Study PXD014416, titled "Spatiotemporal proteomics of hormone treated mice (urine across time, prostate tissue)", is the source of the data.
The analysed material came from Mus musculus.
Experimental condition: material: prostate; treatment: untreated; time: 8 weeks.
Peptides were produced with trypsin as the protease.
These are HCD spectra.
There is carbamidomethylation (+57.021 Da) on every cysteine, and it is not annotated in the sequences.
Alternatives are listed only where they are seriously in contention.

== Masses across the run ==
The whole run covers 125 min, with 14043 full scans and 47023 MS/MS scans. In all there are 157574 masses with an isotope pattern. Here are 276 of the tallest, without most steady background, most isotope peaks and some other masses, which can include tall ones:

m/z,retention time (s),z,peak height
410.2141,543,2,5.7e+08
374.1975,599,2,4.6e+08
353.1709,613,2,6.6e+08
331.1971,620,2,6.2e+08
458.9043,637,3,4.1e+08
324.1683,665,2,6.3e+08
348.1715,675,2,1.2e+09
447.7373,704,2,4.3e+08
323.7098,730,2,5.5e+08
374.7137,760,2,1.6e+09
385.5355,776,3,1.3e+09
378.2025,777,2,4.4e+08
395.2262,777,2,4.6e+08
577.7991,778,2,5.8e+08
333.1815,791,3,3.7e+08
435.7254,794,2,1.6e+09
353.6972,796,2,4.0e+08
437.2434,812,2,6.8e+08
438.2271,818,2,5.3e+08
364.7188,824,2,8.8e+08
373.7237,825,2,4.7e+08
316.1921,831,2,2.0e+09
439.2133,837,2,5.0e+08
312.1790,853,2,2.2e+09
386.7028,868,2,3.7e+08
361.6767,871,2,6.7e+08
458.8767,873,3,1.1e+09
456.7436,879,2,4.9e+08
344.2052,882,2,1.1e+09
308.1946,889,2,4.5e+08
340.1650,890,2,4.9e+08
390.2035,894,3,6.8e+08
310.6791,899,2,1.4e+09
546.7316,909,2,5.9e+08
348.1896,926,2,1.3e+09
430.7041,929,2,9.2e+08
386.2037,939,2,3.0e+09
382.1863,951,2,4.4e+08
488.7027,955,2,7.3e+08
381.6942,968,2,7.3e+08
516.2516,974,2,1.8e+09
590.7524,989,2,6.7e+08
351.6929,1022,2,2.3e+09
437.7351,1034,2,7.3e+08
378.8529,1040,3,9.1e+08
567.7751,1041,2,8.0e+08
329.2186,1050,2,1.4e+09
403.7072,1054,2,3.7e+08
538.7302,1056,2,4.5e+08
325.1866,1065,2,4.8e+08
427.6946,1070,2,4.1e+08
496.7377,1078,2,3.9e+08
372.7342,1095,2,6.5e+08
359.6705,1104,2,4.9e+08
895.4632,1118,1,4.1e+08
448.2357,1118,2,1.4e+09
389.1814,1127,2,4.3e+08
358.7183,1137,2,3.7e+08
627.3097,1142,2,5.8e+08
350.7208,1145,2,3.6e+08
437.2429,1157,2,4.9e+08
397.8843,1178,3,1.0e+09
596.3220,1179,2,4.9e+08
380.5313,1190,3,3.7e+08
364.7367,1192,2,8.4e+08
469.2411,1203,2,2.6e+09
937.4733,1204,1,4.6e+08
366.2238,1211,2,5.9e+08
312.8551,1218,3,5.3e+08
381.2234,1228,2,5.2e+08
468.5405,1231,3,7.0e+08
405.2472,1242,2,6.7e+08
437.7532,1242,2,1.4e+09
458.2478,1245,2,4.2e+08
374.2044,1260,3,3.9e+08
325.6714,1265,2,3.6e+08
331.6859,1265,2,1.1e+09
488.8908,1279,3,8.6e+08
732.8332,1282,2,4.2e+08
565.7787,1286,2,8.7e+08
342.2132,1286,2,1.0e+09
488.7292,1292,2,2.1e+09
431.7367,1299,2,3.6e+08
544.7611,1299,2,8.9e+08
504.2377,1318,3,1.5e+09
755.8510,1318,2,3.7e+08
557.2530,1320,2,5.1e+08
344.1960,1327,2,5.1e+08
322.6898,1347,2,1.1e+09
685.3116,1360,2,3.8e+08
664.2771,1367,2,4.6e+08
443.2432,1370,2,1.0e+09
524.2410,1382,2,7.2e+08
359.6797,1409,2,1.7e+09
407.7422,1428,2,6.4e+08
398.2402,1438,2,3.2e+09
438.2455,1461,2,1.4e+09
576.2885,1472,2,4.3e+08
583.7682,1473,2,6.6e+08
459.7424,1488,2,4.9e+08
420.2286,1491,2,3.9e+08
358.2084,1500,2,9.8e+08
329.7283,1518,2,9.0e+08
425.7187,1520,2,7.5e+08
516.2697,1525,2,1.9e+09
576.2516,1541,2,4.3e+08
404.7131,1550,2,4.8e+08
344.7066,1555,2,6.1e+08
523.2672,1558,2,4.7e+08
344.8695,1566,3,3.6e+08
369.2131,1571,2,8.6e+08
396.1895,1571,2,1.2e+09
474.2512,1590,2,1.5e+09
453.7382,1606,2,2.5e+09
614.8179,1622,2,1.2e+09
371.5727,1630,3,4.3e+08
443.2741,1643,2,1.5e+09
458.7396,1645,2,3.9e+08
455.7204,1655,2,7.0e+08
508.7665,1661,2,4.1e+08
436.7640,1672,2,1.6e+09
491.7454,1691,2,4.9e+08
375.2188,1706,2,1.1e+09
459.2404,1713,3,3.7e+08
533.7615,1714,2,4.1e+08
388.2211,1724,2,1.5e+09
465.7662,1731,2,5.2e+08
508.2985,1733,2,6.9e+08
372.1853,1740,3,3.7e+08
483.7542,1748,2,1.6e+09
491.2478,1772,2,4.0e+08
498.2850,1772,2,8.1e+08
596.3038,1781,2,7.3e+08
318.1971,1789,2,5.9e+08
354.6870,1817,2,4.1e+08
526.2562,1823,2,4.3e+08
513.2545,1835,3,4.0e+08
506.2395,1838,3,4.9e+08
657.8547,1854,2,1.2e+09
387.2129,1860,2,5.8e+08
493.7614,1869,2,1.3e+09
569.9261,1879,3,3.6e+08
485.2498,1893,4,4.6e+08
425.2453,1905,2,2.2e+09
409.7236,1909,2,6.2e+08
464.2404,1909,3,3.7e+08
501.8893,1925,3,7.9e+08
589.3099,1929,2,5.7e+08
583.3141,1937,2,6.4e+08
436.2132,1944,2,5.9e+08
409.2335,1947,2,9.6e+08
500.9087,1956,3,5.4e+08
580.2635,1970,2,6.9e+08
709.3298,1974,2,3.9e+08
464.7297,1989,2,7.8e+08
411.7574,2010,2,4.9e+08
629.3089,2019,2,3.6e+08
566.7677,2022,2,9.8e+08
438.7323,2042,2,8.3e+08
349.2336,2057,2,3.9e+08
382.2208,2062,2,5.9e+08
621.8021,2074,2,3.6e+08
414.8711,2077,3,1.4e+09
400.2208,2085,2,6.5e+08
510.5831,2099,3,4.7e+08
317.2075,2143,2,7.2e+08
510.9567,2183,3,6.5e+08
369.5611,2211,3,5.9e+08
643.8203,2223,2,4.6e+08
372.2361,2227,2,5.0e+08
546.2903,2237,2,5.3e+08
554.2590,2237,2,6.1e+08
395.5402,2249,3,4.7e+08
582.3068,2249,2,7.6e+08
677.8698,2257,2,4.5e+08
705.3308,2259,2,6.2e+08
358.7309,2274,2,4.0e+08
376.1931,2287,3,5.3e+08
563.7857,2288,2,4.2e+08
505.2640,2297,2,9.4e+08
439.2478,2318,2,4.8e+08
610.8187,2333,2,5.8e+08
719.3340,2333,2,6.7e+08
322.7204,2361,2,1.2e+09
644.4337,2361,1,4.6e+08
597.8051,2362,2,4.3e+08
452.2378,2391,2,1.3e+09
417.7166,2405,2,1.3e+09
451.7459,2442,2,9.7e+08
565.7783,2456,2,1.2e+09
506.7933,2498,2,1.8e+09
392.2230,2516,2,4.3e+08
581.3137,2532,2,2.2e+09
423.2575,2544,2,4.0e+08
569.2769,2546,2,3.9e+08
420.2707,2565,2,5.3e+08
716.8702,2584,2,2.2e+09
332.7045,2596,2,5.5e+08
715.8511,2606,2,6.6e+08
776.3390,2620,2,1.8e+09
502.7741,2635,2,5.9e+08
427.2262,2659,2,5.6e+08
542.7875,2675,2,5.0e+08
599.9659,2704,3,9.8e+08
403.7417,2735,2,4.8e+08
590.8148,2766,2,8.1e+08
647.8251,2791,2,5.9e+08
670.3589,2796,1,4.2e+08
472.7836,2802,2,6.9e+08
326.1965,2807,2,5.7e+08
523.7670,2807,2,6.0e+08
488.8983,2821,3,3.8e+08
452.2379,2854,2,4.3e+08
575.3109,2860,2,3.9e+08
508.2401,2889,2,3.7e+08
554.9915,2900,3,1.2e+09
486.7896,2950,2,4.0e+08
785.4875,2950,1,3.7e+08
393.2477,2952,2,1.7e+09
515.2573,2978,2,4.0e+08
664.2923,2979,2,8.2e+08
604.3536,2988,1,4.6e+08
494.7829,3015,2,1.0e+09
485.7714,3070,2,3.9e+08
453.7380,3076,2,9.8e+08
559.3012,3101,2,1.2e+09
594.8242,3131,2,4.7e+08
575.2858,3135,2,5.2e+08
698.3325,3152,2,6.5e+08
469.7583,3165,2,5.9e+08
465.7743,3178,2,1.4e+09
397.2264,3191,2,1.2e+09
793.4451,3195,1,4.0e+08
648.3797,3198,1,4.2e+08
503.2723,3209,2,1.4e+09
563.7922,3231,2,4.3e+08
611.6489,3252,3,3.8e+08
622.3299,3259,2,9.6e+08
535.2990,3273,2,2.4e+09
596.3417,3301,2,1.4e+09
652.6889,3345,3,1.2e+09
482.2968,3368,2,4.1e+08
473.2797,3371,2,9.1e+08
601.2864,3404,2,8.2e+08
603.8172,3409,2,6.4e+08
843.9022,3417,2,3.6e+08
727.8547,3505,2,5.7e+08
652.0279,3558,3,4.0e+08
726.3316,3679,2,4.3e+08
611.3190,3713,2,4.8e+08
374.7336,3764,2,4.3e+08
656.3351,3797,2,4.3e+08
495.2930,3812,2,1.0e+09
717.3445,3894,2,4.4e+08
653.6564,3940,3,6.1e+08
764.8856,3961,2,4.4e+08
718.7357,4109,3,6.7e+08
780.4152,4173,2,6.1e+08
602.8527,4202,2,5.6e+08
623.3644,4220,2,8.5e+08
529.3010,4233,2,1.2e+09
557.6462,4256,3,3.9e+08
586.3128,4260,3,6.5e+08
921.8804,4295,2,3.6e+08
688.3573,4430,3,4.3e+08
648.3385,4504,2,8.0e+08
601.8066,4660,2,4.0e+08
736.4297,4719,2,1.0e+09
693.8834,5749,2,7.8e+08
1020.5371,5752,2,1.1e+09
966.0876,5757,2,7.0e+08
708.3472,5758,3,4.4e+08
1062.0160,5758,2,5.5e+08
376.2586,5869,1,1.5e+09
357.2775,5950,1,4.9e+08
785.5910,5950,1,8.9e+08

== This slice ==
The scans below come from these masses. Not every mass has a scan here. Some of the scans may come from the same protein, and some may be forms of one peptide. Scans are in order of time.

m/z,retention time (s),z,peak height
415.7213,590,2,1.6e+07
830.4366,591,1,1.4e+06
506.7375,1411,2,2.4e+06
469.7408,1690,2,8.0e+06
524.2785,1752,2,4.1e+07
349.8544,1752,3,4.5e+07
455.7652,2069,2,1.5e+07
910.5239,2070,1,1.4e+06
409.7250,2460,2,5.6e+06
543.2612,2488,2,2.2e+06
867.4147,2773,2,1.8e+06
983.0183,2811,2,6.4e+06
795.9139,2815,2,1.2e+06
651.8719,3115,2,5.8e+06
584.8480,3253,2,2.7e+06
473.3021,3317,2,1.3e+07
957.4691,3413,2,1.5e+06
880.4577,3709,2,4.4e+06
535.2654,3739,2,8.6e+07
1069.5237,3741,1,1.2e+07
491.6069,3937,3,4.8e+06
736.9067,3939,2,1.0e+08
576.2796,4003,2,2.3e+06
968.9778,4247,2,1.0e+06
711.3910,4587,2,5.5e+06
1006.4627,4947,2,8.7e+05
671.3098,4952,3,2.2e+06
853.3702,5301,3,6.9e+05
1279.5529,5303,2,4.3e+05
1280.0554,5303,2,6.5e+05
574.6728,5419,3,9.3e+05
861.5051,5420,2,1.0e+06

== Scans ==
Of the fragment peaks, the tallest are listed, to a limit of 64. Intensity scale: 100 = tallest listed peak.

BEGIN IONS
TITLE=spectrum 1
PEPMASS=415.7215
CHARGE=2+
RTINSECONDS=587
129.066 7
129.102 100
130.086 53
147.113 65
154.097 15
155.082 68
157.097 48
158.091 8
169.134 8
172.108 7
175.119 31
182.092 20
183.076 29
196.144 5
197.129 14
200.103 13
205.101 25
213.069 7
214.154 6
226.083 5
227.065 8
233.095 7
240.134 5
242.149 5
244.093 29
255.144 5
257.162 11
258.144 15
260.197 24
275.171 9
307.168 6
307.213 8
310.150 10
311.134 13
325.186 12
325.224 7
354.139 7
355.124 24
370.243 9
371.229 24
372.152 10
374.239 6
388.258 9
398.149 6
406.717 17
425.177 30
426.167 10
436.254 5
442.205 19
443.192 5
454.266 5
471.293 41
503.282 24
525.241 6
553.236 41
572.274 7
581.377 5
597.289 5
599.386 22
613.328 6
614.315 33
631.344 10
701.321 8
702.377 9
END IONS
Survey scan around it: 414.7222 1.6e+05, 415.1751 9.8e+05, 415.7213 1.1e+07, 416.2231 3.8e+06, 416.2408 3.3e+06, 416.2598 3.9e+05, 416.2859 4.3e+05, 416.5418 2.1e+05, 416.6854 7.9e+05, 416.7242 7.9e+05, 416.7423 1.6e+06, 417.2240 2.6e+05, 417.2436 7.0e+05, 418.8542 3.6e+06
Fragment ions:
* 147.113 = y1+ +K
* 260.197 = y2+ +I
* 388.258 = y3+ +Q
* 503.282 = y4+ +D
* 631.344 = y5+ +Q
* 702.377 = y6+ +A
* 200.103 = b2+ +QA
* 443.192 = b4+ +QD
* 129.102 = y1-H2O+
* 130.086 = y1-NH3+
* 370.243 = y3-H2O+
* 371.229 = y3-NH3+
* 613.328 = y5-H2O+
* 614.315 = y5-NH3+
* 307.168 = y5-H2O++
* 182.092 = b2-H2O+
* 183.076 = b2-NH3+
* 310.150 = b3-H2O+
* 311.134 = b3-NH3+
* 425.177 = b4-H2O+
* 426.167 = b4-NH3+
* 553.236 = b5-H2O+
* 172.108 = a2+
* 406.717 = precursor-H2O++
* 214.154 = internal-QI-CO
* 242.149 = internal-QI
* 244.093 = internal-QD
* 372.152 = internal-QDQ
Best candidate: QAQDQIK (99%)
Protein: Ezrin (Ezr, P26040)

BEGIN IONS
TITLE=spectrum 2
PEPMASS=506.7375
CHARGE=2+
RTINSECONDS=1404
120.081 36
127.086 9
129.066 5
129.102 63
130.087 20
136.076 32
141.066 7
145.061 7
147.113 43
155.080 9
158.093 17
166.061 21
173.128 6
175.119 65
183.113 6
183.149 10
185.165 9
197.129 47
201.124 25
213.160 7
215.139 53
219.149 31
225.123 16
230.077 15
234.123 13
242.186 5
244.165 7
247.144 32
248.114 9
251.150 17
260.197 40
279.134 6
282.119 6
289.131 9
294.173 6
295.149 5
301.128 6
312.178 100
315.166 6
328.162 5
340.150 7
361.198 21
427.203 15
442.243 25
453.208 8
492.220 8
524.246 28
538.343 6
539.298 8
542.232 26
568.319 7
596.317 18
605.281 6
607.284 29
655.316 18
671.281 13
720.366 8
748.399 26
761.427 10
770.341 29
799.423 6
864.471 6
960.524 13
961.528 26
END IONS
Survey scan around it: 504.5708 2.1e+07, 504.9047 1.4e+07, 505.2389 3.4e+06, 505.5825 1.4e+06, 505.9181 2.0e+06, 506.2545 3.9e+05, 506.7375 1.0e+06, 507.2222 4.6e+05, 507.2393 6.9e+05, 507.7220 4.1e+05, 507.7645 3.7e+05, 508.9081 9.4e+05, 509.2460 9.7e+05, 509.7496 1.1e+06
Fragment ions:
* 175.119 = y1+ +R
* 312.178 = y2+ +H
* 427.203 = y3+ +D
* 542.232 = y4+ +D
* 655.316 = y5+ +L
* 328.162 = y5++
* 770.341 = y6+ +D
* 158.093 = y1-NH3+
* 295.149 = y2-NH3+
* 225.123 = b2-H2O+
* 340.150 = b3-H2O+
* 215.139 = a2+
Best candidate: ELDLDDHR (99%)
Protein: Potassium-transporting ATPase alpha chain 2 (Atp12a, Q9Z1W8)
Probably mixed in: GGDLM[Oxidation]AYDR [z=2] - b3+ 230.077, y3+ 453.208, y4+ 524.246, y5+ 671.281

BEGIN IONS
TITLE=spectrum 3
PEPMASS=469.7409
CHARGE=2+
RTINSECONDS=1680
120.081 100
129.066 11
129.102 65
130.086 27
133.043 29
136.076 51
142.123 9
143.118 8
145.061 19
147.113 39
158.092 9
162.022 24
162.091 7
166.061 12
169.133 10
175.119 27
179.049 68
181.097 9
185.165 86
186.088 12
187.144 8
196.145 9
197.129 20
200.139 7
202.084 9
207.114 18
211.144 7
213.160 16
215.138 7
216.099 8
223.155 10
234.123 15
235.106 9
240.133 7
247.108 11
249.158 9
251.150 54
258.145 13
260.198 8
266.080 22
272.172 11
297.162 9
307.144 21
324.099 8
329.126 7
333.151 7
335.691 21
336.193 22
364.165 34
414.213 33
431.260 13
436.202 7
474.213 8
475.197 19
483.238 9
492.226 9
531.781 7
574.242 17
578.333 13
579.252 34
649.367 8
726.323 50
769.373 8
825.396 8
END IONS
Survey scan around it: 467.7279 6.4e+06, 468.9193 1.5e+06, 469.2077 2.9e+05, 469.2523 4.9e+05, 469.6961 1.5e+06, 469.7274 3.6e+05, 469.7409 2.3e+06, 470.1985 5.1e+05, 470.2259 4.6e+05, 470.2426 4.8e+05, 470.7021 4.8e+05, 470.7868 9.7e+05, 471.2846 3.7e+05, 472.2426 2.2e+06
Fragment ions:
* 147.113 = y1+ +K
* 307.144 = y2+ +C
* 364.165 = y3+ +G
* 492.226 = y4+ +Q
* 579.252 = y5+ +S
* 726.323 = y6+ +F
* 825.396 = y7+ +V
* 213.160 = b2+ +LV
* 129.102 = y1-H2O+
* 130.086 = y1-NH3+
* 474.213 = y4-H2O+
* 475.197 = y4-NH3+
* 185.165 = a2+
* 120.081 = Imm-F
* 133.043 = Imm-C(cam)
Best candidate: LVFSQGCK (99%)
Protein: Potassium-transporting ATPase alpha chain 2 (Atp12a, Q9Z1W8)

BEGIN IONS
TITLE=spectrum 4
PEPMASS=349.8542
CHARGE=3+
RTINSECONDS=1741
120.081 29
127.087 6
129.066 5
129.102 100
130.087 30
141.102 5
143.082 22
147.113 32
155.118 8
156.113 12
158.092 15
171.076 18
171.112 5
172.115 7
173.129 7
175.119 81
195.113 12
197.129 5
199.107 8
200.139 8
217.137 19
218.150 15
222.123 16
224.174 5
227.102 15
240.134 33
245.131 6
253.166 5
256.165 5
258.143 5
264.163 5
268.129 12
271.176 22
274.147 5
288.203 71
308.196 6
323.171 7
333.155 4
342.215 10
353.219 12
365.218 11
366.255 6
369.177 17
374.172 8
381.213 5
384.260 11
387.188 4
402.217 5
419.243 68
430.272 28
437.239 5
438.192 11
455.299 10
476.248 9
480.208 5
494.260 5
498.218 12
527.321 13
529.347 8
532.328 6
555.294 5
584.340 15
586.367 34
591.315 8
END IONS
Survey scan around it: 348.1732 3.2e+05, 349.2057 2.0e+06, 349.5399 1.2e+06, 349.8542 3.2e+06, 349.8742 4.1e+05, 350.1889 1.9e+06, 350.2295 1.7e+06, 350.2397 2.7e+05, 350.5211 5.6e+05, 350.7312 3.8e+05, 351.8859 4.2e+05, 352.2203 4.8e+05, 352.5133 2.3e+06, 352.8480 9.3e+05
Fragment ions:
* 175.119 = y1+ +R
* 288.203 = y2+ +L
* 419.243 = y3+ +M
* 532.328 = y4+ +L
* 258.143 = b2+ +EK
* 387.188 = b3+ +E
* 158.092 = y1-NH3+
* 271.176 = y2-NH3+
* 402.217 = y3-NH3+
* 240.134 = b2-H2O+
* 369.177 = b3-H2O+
* 498.218 = b4-H2O+
* 374.172 = internal-ELM
Best candidate: EKEELMLR (99%)
Protein: Ezrin (Ezr, P26040)
Probably mixed in: AAKLAPEFAK [z=3] - b2+ 143.082, y1+ 147.113, y2+ 218.150, y3+ 365.218, b4+ 384.260, b5+ 455.299, y4+ 494.260, y5+ 591.315

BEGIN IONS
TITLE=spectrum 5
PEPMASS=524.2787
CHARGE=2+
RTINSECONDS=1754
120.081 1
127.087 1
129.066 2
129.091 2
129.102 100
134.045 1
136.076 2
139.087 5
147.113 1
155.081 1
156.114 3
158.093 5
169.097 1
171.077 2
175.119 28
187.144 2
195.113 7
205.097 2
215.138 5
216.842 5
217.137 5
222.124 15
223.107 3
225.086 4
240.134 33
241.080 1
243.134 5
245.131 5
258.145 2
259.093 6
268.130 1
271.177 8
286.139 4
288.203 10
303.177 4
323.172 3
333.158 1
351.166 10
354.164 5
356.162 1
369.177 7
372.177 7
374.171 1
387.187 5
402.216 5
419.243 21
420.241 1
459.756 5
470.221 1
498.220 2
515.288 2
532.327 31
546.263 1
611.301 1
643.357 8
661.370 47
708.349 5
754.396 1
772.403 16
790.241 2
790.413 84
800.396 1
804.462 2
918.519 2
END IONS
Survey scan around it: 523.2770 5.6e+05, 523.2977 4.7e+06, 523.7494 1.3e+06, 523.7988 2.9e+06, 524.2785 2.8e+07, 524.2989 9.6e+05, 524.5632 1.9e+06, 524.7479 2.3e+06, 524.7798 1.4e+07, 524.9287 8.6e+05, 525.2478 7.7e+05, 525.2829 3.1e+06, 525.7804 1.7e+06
Same neutral mass as scan 4, in a different charge state and at about the same time. Shared peaks include that scan's b2+, b3+, y1+, y2+, y3+ and y4+.
Fragment ions:
* 175.119 = y1+ +R
* 288.203 = y2+ +L
* 419.243 = y3+ +M
* 532.327 = y4+ +L
* 661.370 = y5+ +E
* 790.413 = y6+ +E
* 459.756 = y7++ +K
* 258.145 = b2+ +EK
* 387.187 = b3+ +E
* 158.093 = y1-NH3+
* 271.177 = y2-NH3+
* 402.216 = y3-NH3+
* 643.357 = y5-H2O+
* 772.403 = y6-H2O+
* 240.134 = b2-H2O+
* 369.177 = b3-H2O+
* 498.220 = b4-H2O+
* 611.301 = b5-H2O+
* 215.138 = internal-EL-CO
* 217.137 = internal-LM-CO
* 241.080 = internal-EE-H2O
* 243.134 = internal-EL
* 245.131 = internal-LM
* 259.093 = internal-EE
* 354.164 = internal-EEL-H2O
* 356.162 = internal-ELM-H2O
* 372.177 = internal-EEL
* 374.171 = internal-ELM
Best candidate: EKEELMLR (99%)
Protein: Ezrin (Ezr, P26040)

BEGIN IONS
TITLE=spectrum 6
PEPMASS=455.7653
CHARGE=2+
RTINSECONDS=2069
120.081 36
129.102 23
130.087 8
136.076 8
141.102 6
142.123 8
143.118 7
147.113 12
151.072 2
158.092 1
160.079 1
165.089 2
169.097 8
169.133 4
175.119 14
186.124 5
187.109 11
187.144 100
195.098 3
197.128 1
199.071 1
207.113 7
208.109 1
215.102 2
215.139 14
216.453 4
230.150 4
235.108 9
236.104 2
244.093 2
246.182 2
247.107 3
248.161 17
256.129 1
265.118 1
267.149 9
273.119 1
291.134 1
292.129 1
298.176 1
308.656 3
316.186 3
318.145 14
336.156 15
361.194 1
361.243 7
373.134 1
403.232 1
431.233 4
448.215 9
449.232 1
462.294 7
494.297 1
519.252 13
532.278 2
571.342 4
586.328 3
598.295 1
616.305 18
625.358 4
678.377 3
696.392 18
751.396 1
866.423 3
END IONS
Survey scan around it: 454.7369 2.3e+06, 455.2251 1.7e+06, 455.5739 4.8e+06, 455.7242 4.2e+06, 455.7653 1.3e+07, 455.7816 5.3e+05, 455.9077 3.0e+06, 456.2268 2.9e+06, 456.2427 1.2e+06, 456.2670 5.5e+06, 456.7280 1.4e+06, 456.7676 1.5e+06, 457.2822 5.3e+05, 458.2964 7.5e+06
Fragment ions:
* 147.113 = y1+ +K
* 248.161 = y2+ +T
* 361.243 = y3+ +L
* 462.294 = y4+ +T
* 625.358 = y5+ +Y
* 696.392 = y6+ +A
* 215.139 = b2+ +TI
* 449.232 = b4+ +AY
* 129.102 = y1-H2O+
* 130.087 = y1-NH3+
* 230.150 = y2-H2O+
* 678.377 = y6-H2O+
* 197.128 = b2-H2O+
* 431.233 = b4-H2O+
* 532.278 = b5-H2O+
* 187.144 = a2+
* 207.113 = internal-AY-CO
* 235.108 = internal-AY
* 247.107 = internal-YT-H2O
* 265.118 = internal-YT
* 298.176 = internal-TLT-H2O
* 316.186 = internal-TLT
* 318.145 = internal-AYT-H2O
* 336.156 = internal-AYT
* 136.076 = Imm-Y
Best candidate: TIAYTLTK (99%)
Protein: Potassium-transporting ATPase alpha chain 2 (Atp12a, Q9Z1W8)

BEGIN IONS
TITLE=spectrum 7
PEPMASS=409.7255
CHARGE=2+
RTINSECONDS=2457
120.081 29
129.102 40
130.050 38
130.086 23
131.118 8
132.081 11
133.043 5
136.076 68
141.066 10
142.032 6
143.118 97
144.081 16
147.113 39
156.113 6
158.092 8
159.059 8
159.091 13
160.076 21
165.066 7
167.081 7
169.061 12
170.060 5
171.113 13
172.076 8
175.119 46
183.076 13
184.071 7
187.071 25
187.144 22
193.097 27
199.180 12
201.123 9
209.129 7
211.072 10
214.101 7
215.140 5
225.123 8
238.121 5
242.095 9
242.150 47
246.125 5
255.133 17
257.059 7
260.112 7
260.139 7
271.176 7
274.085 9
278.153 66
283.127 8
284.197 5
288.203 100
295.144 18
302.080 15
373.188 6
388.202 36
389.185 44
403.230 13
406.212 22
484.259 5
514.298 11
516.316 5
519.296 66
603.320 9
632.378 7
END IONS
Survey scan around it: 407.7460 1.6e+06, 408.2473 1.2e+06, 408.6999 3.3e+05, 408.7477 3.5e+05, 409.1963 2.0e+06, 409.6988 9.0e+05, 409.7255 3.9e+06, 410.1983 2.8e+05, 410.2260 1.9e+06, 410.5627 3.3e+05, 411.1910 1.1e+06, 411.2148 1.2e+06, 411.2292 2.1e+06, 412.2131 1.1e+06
Fragment ions:
* 147.113 = y1+ +K
* 278.153 = y2+ +M
* 406.212 = y3+ +Q
* 519.296 = y4+ +L
* 632.378 = y5+ +L
* 187.071 = b2+ +EG
* 129.102 = y1-H2O+
* 130.086 = y1-NH3+
* 388.202 = y3-H2O+
* 389.185 = y3-NH3+
* 169.061 = b2-H2O+
* 284.197 = internal-GLL
* 373.188 = internal-LQM
Best candidate: EGLLQMK (99%)
Protein: Ryanodine receptor 1 (Ryr1, E9PZQ0) (or a close relative)

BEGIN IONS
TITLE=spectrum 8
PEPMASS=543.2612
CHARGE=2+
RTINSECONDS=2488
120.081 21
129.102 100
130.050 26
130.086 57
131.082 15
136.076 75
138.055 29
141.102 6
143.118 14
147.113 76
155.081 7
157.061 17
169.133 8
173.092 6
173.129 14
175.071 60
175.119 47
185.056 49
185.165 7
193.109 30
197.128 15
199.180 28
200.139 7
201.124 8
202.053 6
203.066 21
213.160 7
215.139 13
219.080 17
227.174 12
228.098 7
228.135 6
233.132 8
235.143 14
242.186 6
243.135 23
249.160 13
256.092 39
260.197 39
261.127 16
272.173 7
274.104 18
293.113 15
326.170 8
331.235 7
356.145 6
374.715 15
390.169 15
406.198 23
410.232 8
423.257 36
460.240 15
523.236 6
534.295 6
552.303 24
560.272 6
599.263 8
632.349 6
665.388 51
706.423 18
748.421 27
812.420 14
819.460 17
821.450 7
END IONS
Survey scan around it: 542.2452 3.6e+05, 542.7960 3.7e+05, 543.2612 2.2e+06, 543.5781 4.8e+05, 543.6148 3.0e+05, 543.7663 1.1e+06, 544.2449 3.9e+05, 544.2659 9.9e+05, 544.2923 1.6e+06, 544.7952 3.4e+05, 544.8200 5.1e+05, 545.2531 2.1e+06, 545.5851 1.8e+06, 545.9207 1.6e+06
Fragment ions:
* 147.113 = y1+ +K
* 260.197 = y2+ +L
* 423.257 = y3+ +Y
* 552.303 = y4+ +E
* 665.388 = y5+ +L
* 812.420 = y6+ +M[Oxidation]
* 203.066 = b2+ +DS
* 274.104 = b3+ +A
* 129.102 = y1-H2O+
* 130.086 = y1-NH3+
* 242.186 = y2-H2O+
* 534.295 = y4-H2O+
* 748.421 = y6-CH4SO+
* 819.460 = y7-CH4SO+
* 185.056 = b2-H2O+
* 256.092 = b3-H2O+
* 599.263 = b6-CH4SO+
* 175.071 = a2+
* 215.139 = internal-LE-CO
* 219.080 = internal-AM[Oxidation]
* 233.132 = internal-M[Oxidation]L-CO
* 243.135 = internal-LE
* 261.127 = internal-M[Oxidation]L
* 293.113 = internal-EY
* 390.169 = internal-M[Oxidation]LE
* 406.198 = internal-LEY
* 136.076 = Imm-Y
Best candidate: DSAM[Oxidation]LEYLK (99%)
Protein: Ezrin (Ezr, P26040)

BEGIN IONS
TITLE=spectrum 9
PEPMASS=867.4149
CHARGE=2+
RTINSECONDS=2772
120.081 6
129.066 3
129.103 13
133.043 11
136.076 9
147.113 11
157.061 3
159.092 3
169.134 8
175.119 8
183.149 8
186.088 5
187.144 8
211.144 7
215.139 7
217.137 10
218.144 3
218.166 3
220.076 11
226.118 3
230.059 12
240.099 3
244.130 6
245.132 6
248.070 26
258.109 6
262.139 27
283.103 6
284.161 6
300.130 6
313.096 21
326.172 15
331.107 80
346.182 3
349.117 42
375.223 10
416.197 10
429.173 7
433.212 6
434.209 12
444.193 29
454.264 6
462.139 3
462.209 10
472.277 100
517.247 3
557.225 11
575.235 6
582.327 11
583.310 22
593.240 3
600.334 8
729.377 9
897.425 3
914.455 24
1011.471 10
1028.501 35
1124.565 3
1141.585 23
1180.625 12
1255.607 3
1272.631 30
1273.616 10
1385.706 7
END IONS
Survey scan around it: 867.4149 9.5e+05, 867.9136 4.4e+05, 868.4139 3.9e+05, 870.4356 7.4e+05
Fragment ions:
* 147.113 = y1+ +K
* 262.139 = y2+ +D
* 375.223 = y3+ +L
* 472.277 = y4+ +P
* 600.334 = y5+ +Q
* 729.377 = y6+ +E
* 914.455 = y8+ +GQ
* 1028.501 = y9+ +N
* 1141.585 = y10+ +I
* 1272.631 = y11+ +M
* 1385.706 = y12+ +I
* 248.070 = b2+ +CS
* 349.117 = b3+ +T
* 593.240 = b5+ +IM
* 129.103 = y1-H2O+
* 244.130 = y2-H2O+
* 454.264 = y4-H2O+
* 582.327 = y5-H2O+
* 583.310 = y5-NH3+
* 897.425 = y8-NH3+
* 1011.471 = y9-NH3+
* 1124.565 = y10-NH3+
* 1255.607 = y11-NH3+
* 230.059 = b2-H2O+
* 331.107 = b3-H2O+
* 444.193 = b4-H2O+
* 575.235 = b5-H2O+
* 133.043 = a1+
* 220.076 = a2+
* 183.149 = internal-PL-CO
* 186.088 = internal-GQ
* 187.144 = internal-TI-CO
* 211.144 = internal-PL
* 215.139 = internal-TI
* 217.137 = internal-IM-CO
* 226.118 = internal-QP
* 240.099 = internal-QE-H2O
* 245.132 = internal-IM
* 258.109 = internal-QE
* 300.130 = internal-NGQ
* 326.172 = internal-PLD
* 346.182 = internal-TIM
* 416.197 = internal-MING
* 429.173 = internal-NGQE
* 433.212 = internal-STIM
Best candidate: CSTIMINGQEQPLDK (99%)
Protein: Potassium-transporting ATPase alpha chain 2 (Atp12a, Q9Z1W8)

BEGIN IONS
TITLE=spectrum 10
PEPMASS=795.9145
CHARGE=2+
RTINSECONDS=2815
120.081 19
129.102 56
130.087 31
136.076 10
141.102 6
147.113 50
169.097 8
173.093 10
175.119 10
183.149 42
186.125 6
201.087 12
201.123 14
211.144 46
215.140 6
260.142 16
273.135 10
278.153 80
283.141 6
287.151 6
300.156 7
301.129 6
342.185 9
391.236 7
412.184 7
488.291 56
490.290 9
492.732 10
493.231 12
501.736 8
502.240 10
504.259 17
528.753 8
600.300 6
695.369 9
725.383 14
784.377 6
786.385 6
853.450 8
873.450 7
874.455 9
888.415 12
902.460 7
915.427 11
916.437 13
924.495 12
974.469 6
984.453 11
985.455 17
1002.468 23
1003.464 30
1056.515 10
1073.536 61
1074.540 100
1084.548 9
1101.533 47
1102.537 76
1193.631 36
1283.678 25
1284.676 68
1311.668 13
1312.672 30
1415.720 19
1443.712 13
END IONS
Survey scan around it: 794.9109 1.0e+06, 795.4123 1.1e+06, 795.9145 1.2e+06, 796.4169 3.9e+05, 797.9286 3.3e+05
Fragment ions:
* 147.113 = y1+ +K
* 278.153 = y2+ +M
* 391.236 = y3+ +I
* 488.291 = y4+ +P
* 201.087 = b2+ +AE
* 504.259 = b4+ +FR
* 786.385 = b7+ +PGQ
* 915.427 = b8+ +E
* 1002.468 = b9+ +S
* 501.736 = b9++
* 1101.533 = b10+ +V
* 1311.668 = b12+ +PI
* 129.102 = y1-H2O+
* 130.087 = y1-NH3+
* 260.142 = y2-H2O+
* 984.453 = b9-H2O+
* 492.732 = b9-H2O++
* 173.093 = a2+
* 974.469 = a9+
* 1073.536 = a10+
* 1283.678 = a12+
* 283.141 = internal-PGQ
* 342.185 = internal-PIM
* 412.184 = internal-PGQE
* 120.081 = Imm-F
* 493.231 = b9-H2O++ isotope
* 502.240 = b9++ isotope
* 916.437 = b8+ isotope
* 985.455 = b9-H2O+ isotope
* 1003.464 = b9+ isotope
* 1074.540 = a10+ isotope
* 1102.537 = b10+ isotope
* 1284.676 = a12+ isotope
* 1312.672 = b12+ isotope
Best candidate: AEFRPGQESVPIMK at M+2 (99%)
Protein: Potassium-transporting ATPase alpha chain 2 (Atp12a, Q9Z1W8)

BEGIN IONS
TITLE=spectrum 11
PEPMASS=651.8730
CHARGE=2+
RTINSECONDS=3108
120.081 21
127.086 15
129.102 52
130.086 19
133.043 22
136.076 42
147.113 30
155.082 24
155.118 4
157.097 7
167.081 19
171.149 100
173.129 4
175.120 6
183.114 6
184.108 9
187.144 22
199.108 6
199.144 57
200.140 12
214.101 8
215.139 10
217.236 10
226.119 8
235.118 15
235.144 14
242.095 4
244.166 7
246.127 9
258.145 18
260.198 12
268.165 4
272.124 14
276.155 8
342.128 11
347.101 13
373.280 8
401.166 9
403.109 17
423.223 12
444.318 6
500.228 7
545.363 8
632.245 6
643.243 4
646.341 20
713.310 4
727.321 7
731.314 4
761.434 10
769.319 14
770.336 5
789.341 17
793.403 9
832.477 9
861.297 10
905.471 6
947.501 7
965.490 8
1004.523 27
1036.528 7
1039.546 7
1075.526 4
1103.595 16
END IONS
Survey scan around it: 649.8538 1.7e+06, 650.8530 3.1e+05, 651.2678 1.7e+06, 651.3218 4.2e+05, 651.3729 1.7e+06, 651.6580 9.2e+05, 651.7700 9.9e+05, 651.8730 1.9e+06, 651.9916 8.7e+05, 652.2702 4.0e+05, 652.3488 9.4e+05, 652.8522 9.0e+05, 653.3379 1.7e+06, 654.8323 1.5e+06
Fragment ions:
* 147.113 = y1+ +K
* 260.198 = y2+ +L
* 373.280 = y3+ +L
* 444.318 = y4+ +A
* 545.363 = y5+ +T
* 761.434 = y7+ +SE
* 832.477 = y8+ +A
* 947.501 = y9+ +D
* 1004.523 = y10+ +G
* 1103.595 = y11+ +V
* 199.144 = b2+ +VV
* 129.102 = y1-H2O+
* 130.086 = y1-NH3+
* 171.149 = a2+
* 272.124 = internal-VGD
Best candidate: VVVGDASETALLK at M+1 (99%)
Protein: Potassium-transporting ATPase alpha chain 2 (Atp12a, Q9Z1W8)

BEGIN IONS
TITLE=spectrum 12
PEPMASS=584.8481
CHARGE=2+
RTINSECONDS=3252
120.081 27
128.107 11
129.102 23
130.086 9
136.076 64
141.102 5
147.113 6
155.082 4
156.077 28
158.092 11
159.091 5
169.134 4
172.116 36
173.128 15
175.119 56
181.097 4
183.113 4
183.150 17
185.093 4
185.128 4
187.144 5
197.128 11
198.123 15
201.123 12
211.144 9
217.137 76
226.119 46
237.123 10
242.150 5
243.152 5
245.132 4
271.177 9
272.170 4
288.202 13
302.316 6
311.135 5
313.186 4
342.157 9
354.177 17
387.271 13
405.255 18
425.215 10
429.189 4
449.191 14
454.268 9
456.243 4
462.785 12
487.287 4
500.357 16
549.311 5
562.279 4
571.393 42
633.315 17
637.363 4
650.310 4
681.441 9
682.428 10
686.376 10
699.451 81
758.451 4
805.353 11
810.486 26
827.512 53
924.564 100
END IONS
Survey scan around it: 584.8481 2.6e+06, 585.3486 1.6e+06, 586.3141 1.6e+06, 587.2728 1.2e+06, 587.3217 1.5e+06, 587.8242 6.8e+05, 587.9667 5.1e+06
Fragment ions:
* 175.119 = y1+ +R
* 288.202 = y2+ +I
* 387.271 = y3+ +V
* 500.357 = y4+ +L
* 571.393 = y5+ +A
* 699.451 = y6+ +Q
* 827.512 = y7+ +Q
* 924.564 = y8+ +P
* 462.785 = y8++
* 245.132 = b2+ +MI
* 158.092 = y1-NH3+
* 271.177 = y2-NH3+
* 682.428 = y6-NH3+
* 810.486 = y7-NH3+
* 454.268 = y8-NH3++
* 217.137 = a2+
* 183.150 = internal-IP-CO
* 185.128 = internal-AL
* 198.123 = internal-PQ-CO
* 211.144 = internal-IP
* 226.119 = internal-PQ
* 313.186 = internal-QAL
* 354.177 = internal-PQQ
* 425.215 = internal-PQQA
* 637.363 = internal-PQQALV
Best candidate: MIPQQALVIR (99%)
Protein: Potassium-transporting ATPase alpha chain 2 (Atp12a, Q9Z1W8)

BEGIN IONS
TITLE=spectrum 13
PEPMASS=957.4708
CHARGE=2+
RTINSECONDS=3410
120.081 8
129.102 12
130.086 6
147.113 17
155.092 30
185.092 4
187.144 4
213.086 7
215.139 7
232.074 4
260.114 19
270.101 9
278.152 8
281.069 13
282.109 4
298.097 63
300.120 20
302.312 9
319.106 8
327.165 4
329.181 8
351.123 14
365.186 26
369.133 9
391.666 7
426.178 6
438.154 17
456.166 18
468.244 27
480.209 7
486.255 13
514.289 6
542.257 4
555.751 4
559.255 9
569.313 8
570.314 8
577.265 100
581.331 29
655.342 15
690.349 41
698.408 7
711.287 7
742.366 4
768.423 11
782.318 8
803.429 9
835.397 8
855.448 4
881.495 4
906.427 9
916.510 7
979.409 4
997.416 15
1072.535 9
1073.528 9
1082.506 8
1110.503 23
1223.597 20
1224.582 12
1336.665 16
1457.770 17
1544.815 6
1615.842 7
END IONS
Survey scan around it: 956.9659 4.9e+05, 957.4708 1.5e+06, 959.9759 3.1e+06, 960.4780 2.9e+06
Fragment ions: -
Best candidate: unassigned

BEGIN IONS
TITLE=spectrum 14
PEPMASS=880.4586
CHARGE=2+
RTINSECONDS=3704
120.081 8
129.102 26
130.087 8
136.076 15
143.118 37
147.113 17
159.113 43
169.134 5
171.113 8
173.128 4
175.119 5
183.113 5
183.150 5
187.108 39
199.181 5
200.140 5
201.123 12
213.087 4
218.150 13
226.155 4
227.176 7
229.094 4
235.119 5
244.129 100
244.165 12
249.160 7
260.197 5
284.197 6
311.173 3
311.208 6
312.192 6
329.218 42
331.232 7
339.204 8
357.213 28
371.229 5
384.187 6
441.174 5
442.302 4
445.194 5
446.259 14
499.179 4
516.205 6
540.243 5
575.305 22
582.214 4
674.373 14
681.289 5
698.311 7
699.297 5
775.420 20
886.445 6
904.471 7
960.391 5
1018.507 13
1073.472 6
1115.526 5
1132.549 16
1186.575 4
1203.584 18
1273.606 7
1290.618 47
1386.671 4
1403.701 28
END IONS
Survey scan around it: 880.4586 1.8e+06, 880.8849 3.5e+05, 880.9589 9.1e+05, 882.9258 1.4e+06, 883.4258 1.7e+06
Fragment ions:
* 147.113 = y1+ +K
* 218.150 = y2+ +A
* 331.232 = y3+ +I
* 446.259 = y4+ +D
* 575.305 = y5+ +E
* 674.373 = y6+ +V
* 775.420 = y7+ +T
* 904.471 = y8+ +E
* 1018.507 = y9+ +N
* 1132.549 = y10+ +N
* 1203.584 = y11+ +A
* 1290.618 = y12+ +S
* 1403.701 = y13+ +I
* 187.108 = b2+ +SV
* 244.129 = b3+ +G
* 357.213 = b4+ +I
* 129.102 = y1-H2O+
* 130.087 = y1-NH3+
* 200.140 = y2-H2O+
* 201.123 = y2-NH3+
* 886.445 = y8-H2O+
* 1115.526 = y10-NH3+
* 1386.671 = y13-NH3+
* 339.204 = b4-H2O+
* 159.113 = a2+
* 329.218 = a4+
* 143.118 = internal-GI-CO
* 171.113 = internal-GI
* 199.181 = internal-II-CO
* 227.176 = internal-II
* 229.094 = internal-NN
* 284.197 = internal-GII
* 371.229 = internal-GIIS
* 445.194 = internal-TVED
Best candidate: SVGIISANNETVEDIAK (99%)
Protein: Potassium-transporting ATPase alpha chain 2 (Atp12a, Q9Z1W8)

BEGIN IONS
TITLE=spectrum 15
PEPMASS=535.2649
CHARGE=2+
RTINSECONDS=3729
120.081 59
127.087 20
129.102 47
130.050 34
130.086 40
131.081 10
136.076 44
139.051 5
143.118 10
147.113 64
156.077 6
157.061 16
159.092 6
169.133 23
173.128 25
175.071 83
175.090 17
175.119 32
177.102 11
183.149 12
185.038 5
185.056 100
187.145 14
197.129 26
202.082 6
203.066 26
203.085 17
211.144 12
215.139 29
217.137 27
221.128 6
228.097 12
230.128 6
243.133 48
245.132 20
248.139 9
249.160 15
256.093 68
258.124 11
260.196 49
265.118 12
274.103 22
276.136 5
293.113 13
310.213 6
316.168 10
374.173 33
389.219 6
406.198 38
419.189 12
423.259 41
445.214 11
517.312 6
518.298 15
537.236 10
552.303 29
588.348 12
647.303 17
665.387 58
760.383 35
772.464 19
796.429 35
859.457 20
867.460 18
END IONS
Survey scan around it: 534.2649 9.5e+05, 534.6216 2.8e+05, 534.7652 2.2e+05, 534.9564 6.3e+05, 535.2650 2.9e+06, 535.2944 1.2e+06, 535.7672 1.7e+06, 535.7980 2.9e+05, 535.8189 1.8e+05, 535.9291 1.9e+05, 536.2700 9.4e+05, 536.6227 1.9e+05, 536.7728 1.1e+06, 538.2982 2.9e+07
Relative to scan 8, the neutral mass is about 15.99 Da lighter. The peaks in common include that scan's b2+, b3+, y1+, y2+, y3+, y4+ and y5+. Shifted by that mass: scan 8's y6+ to 796.429.
Fragment ions:
* 147.113 = y1+ +K
* 260.196 = y2+ +L
* 423.259 = y3+ +Y
* 552.303 = y4+ +E
* 665.387 = y5+ +L
* 796.429 = y6+ +M
* 867.460 = y7+ +A
* 203.066 = b2+ +DS
* 274.103 = b3+ +A
* 129.102 = y1-H2O+
* 130.086 = y1-NH3+
* 185.056 = b2-H2O+
* 256.093 = b3-H2O+
* 175.071 = a2+
* 175.090 = internal-AM-CO
* 203.085 = internal-AM
* 215.139 = internal-LE-CO
* 217.137 = internal-ML-CO
* 243.133 = internal-LE
* 245.132 = internal-ML
* 265.118 = internal-EY-CO
* 293.113 = internal-EY
* 316.168 = internal-AML
* 374.173 = internal-MLE
* 406.198 = internal-LEY
* 445.214 = internal-AMLE
* 537.236 = internal-MLEY
* 136.076 = Imm-Y
Best candidate: DSAMLEYLK (99%)
Protein: Ezrin (Ezr, P26040)

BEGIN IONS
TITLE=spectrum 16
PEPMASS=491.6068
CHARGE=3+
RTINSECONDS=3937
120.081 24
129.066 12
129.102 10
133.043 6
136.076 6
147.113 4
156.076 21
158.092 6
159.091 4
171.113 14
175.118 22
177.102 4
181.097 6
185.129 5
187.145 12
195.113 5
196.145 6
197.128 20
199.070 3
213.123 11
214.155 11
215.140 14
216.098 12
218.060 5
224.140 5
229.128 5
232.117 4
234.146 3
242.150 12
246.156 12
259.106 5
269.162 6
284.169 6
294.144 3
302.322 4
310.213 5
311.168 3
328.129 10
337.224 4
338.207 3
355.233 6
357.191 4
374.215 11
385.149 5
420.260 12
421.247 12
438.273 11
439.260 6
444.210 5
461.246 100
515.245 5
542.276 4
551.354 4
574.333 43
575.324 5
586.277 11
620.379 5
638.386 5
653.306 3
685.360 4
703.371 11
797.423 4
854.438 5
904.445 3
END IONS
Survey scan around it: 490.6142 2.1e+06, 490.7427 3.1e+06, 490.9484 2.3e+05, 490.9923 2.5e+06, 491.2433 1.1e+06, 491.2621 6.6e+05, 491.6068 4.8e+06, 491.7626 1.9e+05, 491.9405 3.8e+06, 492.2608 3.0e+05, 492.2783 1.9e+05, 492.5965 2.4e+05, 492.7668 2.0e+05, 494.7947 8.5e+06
Fragment ions:
* 175.118 = y1+ +R
* 246.156 = y2+ +A
* 374.215 = y3+ +Q
* 461.246 = y4+ +S
* 574.333 = y5+ +L
* 703.371 = y6+ +E
* 904.445 = y8+ +SN
* 242.150 = b2+ +QL
* 355.233 = b3+ +L
* 158.092 = y1-NH3+
* 229.128 = y2-NH3+
* 357.191 = y3-NH3+
* 685.360 = y6-H2O+
* 444.210 = y8-NH3++
* 224.140 = b2-H2O+
* 337.224 = b3-H2O+
* 338.207 = b3-NH3+
* 438.273 = b4-H2O+
* 439.260 = b4-NH3+
* 551.354 = b5-H2O+
* 638.386 = b6-H2O+
* 214.155 = a2+
* 187.145 = internal-LT-CO
* 197.128 = internal-LT-H2O
* 215.140 = internal-LT
* 216.098 = internal-SQ
Best candidate: QLLTLSNELSQAR (99%)
Protein: Ezrin (Ezr, P26040)

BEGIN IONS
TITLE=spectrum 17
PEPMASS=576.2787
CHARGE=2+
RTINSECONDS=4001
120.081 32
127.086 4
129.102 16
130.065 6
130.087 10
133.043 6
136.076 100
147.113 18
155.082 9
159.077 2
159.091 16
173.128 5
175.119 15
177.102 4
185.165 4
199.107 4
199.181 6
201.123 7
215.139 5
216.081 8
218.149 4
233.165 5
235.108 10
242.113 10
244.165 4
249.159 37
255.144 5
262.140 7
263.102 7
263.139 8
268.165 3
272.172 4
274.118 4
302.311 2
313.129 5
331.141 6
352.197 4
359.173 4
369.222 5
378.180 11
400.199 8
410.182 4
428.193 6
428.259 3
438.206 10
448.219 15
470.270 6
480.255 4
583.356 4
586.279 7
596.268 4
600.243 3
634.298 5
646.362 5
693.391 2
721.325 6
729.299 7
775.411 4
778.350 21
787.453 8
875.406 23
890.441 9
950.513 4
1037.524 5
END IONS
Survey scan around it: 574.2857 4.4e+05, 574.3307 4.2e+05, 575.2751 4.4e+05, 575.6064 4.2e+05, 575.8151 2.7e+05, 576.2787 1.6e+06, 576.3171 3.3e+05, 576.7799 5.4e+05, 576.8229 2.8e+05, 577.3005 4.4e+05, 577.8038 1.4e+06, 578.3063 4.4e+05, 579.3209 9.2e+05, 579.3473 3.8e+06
Fragment ions:
* 147.113 = y1+ +K
* 262.140 = y2+ +D
* 448.219 = y3+ +W
* 634.298 = y4+ +W
* 721.325 = y5+ +S
* 778.350 = y6+ +G
* 875.406 = y7+ +P
* 438.206 = y7++
* 129.102 = y1-H2O+
* 130.087 = y1-NH3+
* 249.159 = a2+
* 127.086 = internal-PG-CO
* 155.082 = internal-PG
* 242.113 = internal-PGS
* 274.118 = internal-SW
* 313.129 = internal-GSW-H2O
* 331.141 = internal-GSW
* 428.193 = internal-PGSW
* 729.299 = internal-PGSWWD
* 136.076 = Imm-Y
* 159.091 = Imm-W
Best candidate: LYPGSWWDK (99%)
Protein: Potassium-transporting ATPase alpha chain 2 (Atp12a, Q9Z1W8)

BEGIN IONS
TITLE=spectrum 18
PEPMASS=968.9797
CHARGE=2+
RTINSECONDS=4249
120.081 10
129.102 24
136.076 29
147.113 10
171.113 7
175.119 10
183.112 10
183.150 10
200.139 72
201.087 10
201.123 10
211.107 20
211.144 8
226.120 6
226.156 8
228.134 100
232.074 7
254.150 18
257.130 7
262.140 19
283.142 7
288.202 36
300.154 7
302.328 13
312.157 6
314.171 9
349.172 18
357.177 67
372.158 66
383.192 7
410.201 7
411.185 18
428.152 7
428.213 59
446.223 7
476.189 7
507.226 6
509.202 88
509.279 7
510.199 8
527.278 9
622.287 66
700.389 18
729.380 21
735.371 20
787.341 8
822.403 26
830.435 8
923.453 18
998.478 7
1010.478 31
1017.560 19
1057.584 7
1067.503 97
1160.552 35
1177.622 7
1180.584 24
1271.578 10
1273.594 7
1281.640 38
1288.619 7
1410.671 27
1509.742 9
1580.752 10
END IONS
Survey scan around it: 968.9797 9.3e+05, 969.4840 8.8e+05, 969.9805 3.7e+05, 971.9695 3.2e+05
Fragment ions:
* 147.113 = y1+ +K
* 262.140 = y2+ +D
* 349.172 = y3+ +S
* 509.202 = y4+ +C
* 622.287 = y5+ +I
* 735.371 = y6+ +I
* 822.403 = y7+ +S
* 923.453 = y8+ +T
* 1010.478 = y9+ +S
* 1067.503 = y10+ +G
* 1180.584 = y11+ +L
* 1281.640 = y12+ +T
* 1410.671 = y13+ +E
* 1509.742 = y14+ +V
* 228.134 = b2+ +NL
* 357.177 = b3+ +E
* 428.213 = b4+ +A
* 527.278 = b5+ +V
* 129.102 = y1-H2O+
* 211.107 = b2-NH3+
* 410.201 = b4-H2O+
* 411.185 = b4-NH3+
* 200.139 = a2+
* 171.113 = internal-AV
* 183.112 = internal-SI-H2O
* 201.087 = internal-EA
* 201.123 = internal-SI
* 300.154 = internal-EAV
* 314.171 = internal-LEA
Best candidate: NLEAVETLGSTSIICSDK (99%)
Protein: Potassium-transporting ATPase alpha chain 2 (Atp12a, Q9Z1W8)

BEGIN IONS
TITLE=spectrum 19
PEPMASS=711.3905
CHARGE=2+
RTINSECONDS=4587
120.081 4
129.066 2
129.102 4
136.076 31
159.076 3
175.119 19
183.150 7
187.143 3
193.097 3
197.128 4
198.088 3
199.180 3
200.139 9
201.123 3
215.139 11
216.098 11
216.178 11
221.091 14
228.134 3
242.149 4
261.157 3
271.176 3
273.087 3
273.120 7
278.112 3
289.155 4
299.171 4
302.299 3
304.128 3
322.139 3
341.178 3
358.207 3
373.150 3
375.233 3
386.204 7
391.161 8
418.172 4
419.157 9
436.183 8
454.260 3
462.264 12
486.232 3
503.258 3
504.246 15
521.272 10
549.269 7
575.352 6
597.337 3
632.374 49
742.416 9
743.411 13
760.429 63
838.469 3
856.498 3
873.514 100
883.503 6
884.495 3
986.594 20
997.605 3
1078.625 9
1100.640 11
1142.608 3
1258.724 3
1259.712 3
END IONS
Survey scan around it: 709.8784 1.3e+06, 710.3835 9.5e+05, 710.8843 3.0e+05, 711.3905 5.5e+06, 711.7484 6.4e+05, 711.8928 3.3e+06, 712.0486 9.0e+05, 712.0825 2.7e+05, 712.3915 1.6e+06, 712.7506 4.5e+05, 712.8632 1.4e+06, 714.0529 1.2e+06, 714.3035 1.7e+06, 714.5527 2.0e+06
Fragment ions:
* 175.119 = y1+ +R
* 375.233 = y3+ +SI
* 462.264 = y4+ +S
* 575.352 = y5+ +L
* 632.374 = y6+ +G
* 760.429 = y7+ +Q
* 873.514 = y8+ +I
* 986.594 = y9+ +I
* 1100.640 = y10+ +N
* 1258.724 = y12+ +GT
* 221.091 = b2+ +YG
* 322.139 = b3+ +T
* 436.183 = b4+ +N
* 549.269 = b5+ +I
* 271.176 = y2-NH3+
* 358.207 = y3-NH3+
* 742.416 = y7-H2O+
* 743.411 = y7-NH3+
* 856.498 = y8-NH3+
* 304.128 = b3-H2O+
* 418.172 = b4-H2O+
* 419.157 = b4-NH3+
* 193.097 = a2+
* 521.272 = a5+
* 159.076 = internal-GT
* 198.088 = internal-TN-H2O
* 200.139 = internal-NI-CO
* 201.123 = internal-LS
* 216.098 = internal-TN
* 228.134 = internal-NI
* 242.149 = internal-IQ
* 273.120 = internal-GTN
* 299.171 = internal-IQG
* 386.204 = internal-GTNI
* 136.076 = Imm-Y
Best candidate: YGTNIIQGLSSIR (99%)
Protein: Potassium-transporting ATPase alpha chain 2 (Atp12a, Q9Z1W8)

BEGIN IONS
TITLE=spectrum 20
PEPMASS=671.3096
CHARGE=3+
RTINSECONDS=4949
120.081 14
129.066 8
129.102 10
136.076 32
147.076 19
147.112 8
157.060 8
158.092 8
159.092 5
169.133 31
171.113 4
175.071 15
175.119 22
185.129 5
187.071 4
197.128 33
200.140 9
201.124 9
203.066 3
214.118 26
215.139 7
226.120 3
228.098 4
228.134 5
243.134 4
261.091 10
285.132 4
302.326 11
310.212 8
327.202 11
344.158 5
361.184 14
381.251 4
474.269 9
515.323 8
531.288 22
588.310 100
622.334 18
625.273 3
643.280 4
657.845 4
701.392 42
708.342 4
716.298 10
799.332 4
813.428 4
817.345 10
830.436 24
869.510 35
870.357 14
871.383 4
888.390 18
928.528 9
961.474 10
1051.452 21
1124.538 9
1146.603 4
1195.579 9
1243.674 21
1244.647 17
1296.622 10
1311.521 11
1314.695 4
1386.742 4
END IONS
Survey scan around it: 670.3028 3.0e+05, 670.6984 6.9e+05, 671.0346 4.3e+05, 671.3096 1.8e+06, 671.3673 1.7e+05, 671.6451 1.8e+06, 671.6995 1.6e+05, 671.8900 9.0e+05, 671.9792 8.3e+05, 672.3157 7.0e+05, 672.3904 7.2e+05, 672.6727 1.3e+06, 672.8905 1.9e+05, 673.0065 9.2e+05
Fragment ions:
* 175.119 = y1+ +R
* 361.184 = y3+ +GE
* 474.269 = y4+ +L
* 531.288 = y5+ +G
* 588.310 = y6+ +G
* 701.392 = y7+ +L
* 830.436 = y8+ +E
* 961.474 = y9+ +M
* 1124.538 = y10+ +Y
* 1195.579 = y11+ +A
* 1296.622 = y12+ +T
* 175.071 = b2+ +SS
* 716.298 = b7+
* 817.345 = b8+ +T
* 888.390 = b9+ +A
* 1051.452 = b10+ +Y
* 1311.521 = b12+ +ME
* 158.092 = y1-NH3+
* 344.158 = y3-NH3+
* 708.342 = y13-H2O++
* 157.060 = b2-H2O+
* 228.098 = b3-H2O+
* 799.332 = b8-H2O+
* 147.076 = a2+
* 171.113 = internal-LG
* 187.071 = internal-AD
* 215.139 = internal-EL-CO
* 228.134 = internal-LGG
* 243.134 = internal-EL
* 261.091 = internal-ME
* 285.132 = internal-FH
* 120.081 = Imm-F
* 136.076 = Imm-Y
Best candidate: SSADAFHTAYMELGGLGER (99%)
Protein: Potassium-transporting ATPase alpha chain 2 (Atp12a, Q9Z1W8)

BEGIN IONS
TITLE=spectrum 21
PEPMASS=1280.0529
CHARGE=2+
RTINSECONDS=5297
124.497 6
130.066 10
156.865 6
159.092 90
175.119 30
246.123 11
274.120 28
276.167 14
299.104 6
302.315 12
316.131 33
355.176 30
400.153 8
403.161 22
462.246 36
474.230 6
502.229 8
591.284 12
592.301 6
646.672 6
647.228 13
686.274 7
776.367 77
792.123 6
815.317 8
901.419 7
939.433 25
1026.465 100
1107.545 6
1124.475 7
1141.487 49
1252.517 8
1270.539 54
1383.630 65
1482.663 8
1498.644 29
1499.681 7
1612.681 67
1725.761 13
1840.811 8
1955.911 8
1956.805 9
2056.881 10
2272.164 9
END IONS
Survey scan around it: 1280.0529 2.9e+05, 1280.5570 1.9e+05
Fragment ions:
* 175.119 = y1+ +R
* 276.167 = y2+ +T
* 462.246 = y3+ +W
* 591.284 = y4+ +E
* 776.367 = y6+ +GQ
* 939.433 = y7+ +Y
* 1026.465 = y8+ +S
* 1141.487 = y9+ +D
* 1270.539 = y10+ +E
* 1383.630 = y11+ +L
* 1498.644 = y12+ +D
* 1612.681 = y13+ +N
* 1725.761 = y14+ +I
* 1840.811 = y15+ +D
* 2056.881 = y17+ +TD
* 502.229 = b4+
* 1124.475 = y9-NH3+
* 1252.517 = y10-H2O+
* 355.176 = b3-H2O+
* 815.317 = b7-H2O+
* 246.123 = internal-SW-CO
* 274.120 = internal-SW
* 316.131 = internal-WE
* 403.161 = internal-SWE
* 159.092 = Imm-W
Best candidate: VSWETDDINDLEDSYGQEWTR at M+1 (99%)
Protein: Potassium-transporting ATPase alpha chain 2 (Atp12a, Q9Z1W8)

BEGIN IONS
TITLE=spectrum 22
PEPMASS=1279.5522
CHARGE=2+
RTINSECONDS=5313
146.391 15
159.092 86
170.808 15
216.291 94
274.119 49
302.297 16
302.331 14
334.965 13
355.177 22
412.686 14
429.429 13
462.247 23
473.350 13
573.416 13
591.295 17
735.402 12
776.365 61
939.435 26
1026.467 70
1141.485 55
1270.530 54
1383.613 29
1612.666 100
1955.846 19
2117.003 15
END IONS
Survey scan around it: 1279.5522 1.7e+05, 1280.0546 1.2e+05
Fragment ions:
* 462.247 = y3+ +WTR
* 591.295 = y4+ +E
* 776.365 = y6+ +GQ
* 939.435 = y7+ +Y
* 1026.467 = y8+ +S
* 1141.485 = y9+ +D
* 1270.530 = y10+ +E
* 1383.613 = y11+ +L
* 1612.666 = y13+ +ND
* 1955.846 = y16+ +DDI
* 355.177 = b3-H2O+
* 274.119 = internal-SW
* 159.092 = Imm-W
Best candidate: VSWETDDINDLEDSYGQEWTR (99%)
Protein: Potassium-transporting ATPase alpha chain 2 (Atp12a, Q9Z1W8)

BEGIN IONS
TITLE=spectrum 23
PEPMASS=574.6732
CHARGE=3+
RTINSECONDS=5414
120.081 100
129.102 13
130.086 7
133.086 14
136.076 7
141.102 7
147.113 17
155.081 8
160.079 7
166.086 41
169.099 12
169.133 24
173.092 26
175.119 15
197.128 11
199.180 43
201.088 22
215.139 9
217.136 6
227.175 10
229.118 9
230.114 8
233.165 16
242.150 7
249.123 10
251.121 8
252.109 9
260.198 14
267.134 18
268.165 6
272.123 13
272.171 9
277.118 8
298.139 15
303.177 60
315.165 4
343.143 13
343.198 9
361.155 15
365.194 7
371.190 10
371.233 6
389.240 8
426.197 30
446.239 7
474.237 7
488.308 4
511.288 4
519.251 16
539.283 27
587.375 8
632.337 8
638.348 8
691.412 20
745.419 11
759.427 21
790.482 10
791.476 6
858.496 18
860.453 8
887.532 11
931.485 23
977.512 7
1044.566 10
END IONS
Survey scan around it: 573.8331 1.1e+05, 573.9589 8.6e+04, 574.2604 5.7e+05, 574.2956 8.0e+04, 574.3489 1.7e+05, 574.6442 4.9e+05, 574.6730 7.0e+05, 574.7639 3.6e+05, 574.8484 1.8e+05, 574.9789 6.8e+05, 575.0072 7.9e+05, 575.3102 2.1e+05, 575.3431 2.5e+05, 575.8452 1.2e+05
Fragment ions:
* 147.113 = y1+ +K
* 260.198 = y2+ +I
* 389.240 = y3+ +E
* 488.308 = y4+ +V
* 587.375 = y5+ +V
* 759.427 = y7+ +GD
* 858.496 = y8+ +V
* 227.175 = b2+ +II
* 129.102 = y1-H2O+
* 130.086 = y1-NH3+
* 371.233 = y3-H2O+
* 343.198 = y6-NH3++
* 199.180 = a2+
Best candidate: IIPAEQLVVGDVVEIK (99%)
Protein: Potassium-transporting ATPase alpha chain 2 (Atp12a, Q9Z1W8)
Probably mixed in: AEIINHLADLLTDQR [z=3] - y1+ 175.119, b2+ 201.088, y2+ 303.177, y4+ 519.251, y5+ 632.337, y6+ 745.419, y7+ 860.453, y8+ 931.485, b9+ 977.512, y9+ 1044.566

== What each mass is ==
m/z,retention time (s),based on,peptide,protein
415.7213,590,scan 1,QAQDQIK,Ezr
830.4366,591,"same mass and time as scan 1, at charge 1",QAQDQIK,Ezr
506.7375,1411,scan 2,ELDLDDHR,Atp12a
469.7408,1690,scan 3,LVFSQGCK,Atp12a
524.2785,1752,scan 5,EKEELMLR,Ezr
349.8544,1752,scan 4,EKEELMLR,Ezr
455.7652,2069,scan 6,TIAYTLTK,Atp12a
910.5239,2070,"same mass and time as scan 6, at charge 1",TIAYTLTK,Atp12a
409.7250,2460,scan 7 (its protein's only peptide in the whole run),EGLLQMK,Ryr1 (or a close relative) (rests on one peptide)
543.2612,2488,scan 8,DSAM[Oxidation]LEYLK,Ezr
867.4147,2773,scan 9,CSTIMINGQEQPLDK,Atp12a
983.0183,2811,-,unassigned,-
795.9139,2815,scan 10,AEFRPGQESVPIMK at M+2,Atp12a
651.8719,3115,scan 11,VVVGDASETALLK at M+1,Atp12a
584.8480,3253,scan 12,MIPQQALVIR,Atp12a
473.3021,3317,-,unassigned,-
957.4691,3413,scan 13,unassigned,-
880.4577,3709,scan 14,SVGIISANNETVEDIAK,Atp12a
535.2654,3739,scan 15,DSAMLEYLK,Ezr
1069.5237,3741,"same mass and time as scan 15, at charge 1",DSAMLEYLK,Ezr
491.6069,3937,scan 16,QLLTLSNELSQAR,Ezr
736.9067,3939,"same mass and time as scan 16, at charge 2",QLLTLSNELSQAR,Ezr
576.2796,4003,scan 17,LYPGSWWDK,Atp12a
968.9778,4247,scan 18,NLEAVETLGSTSIICSDK,Atp12a
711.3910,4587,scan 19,YGTNIIQGLSSIR,Atp12a
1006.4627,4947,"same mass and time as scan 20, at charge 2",SSADAFHTAYMELGGLGER,Atp12a
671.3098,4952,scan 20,SSADAFHTAYMELGGLGER,Atp12a
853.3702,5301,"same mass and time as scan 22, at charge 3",VSWETDDINDLEDSYGQEWTR,Atp12a
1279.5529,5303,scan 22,VSWETDDINDLEDSYGQEWTR,Atp12a
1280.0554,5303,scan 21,VSWETDDINDLEDSYGQEWTR at M+1,Atp12a
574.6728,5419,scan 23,IIPAEQLVVGDVVEIK,Atp12a
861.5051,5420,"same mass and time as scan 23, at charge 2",IIPAEQLVVGDVVEIK,Atp12a

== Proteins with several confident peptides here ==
- Scans 1, 4, 5, 8, 15 and 16: 4 peptides of Ezrin (Ezr, P26040). These scans cover residues 185-193, 343-350, 406-412 and 530-542 of its 586 residues.
- Scans 2, 3, 6, 9, 10, 11, 12, 14, 17, 18, 19, 20, 21, 22 and 23: 14 peptides of Potassium-transporting ATPase alpha chain 2 (Atp12a, Q9Z1W8). These scans cover residues 50-57, 67-79, 175-184, 190-205, 216-223, 371-388, 442-455, 457-469, 529-562, 641-657, 786-793, 899-919 and 1023-1031 of its 1035 residues.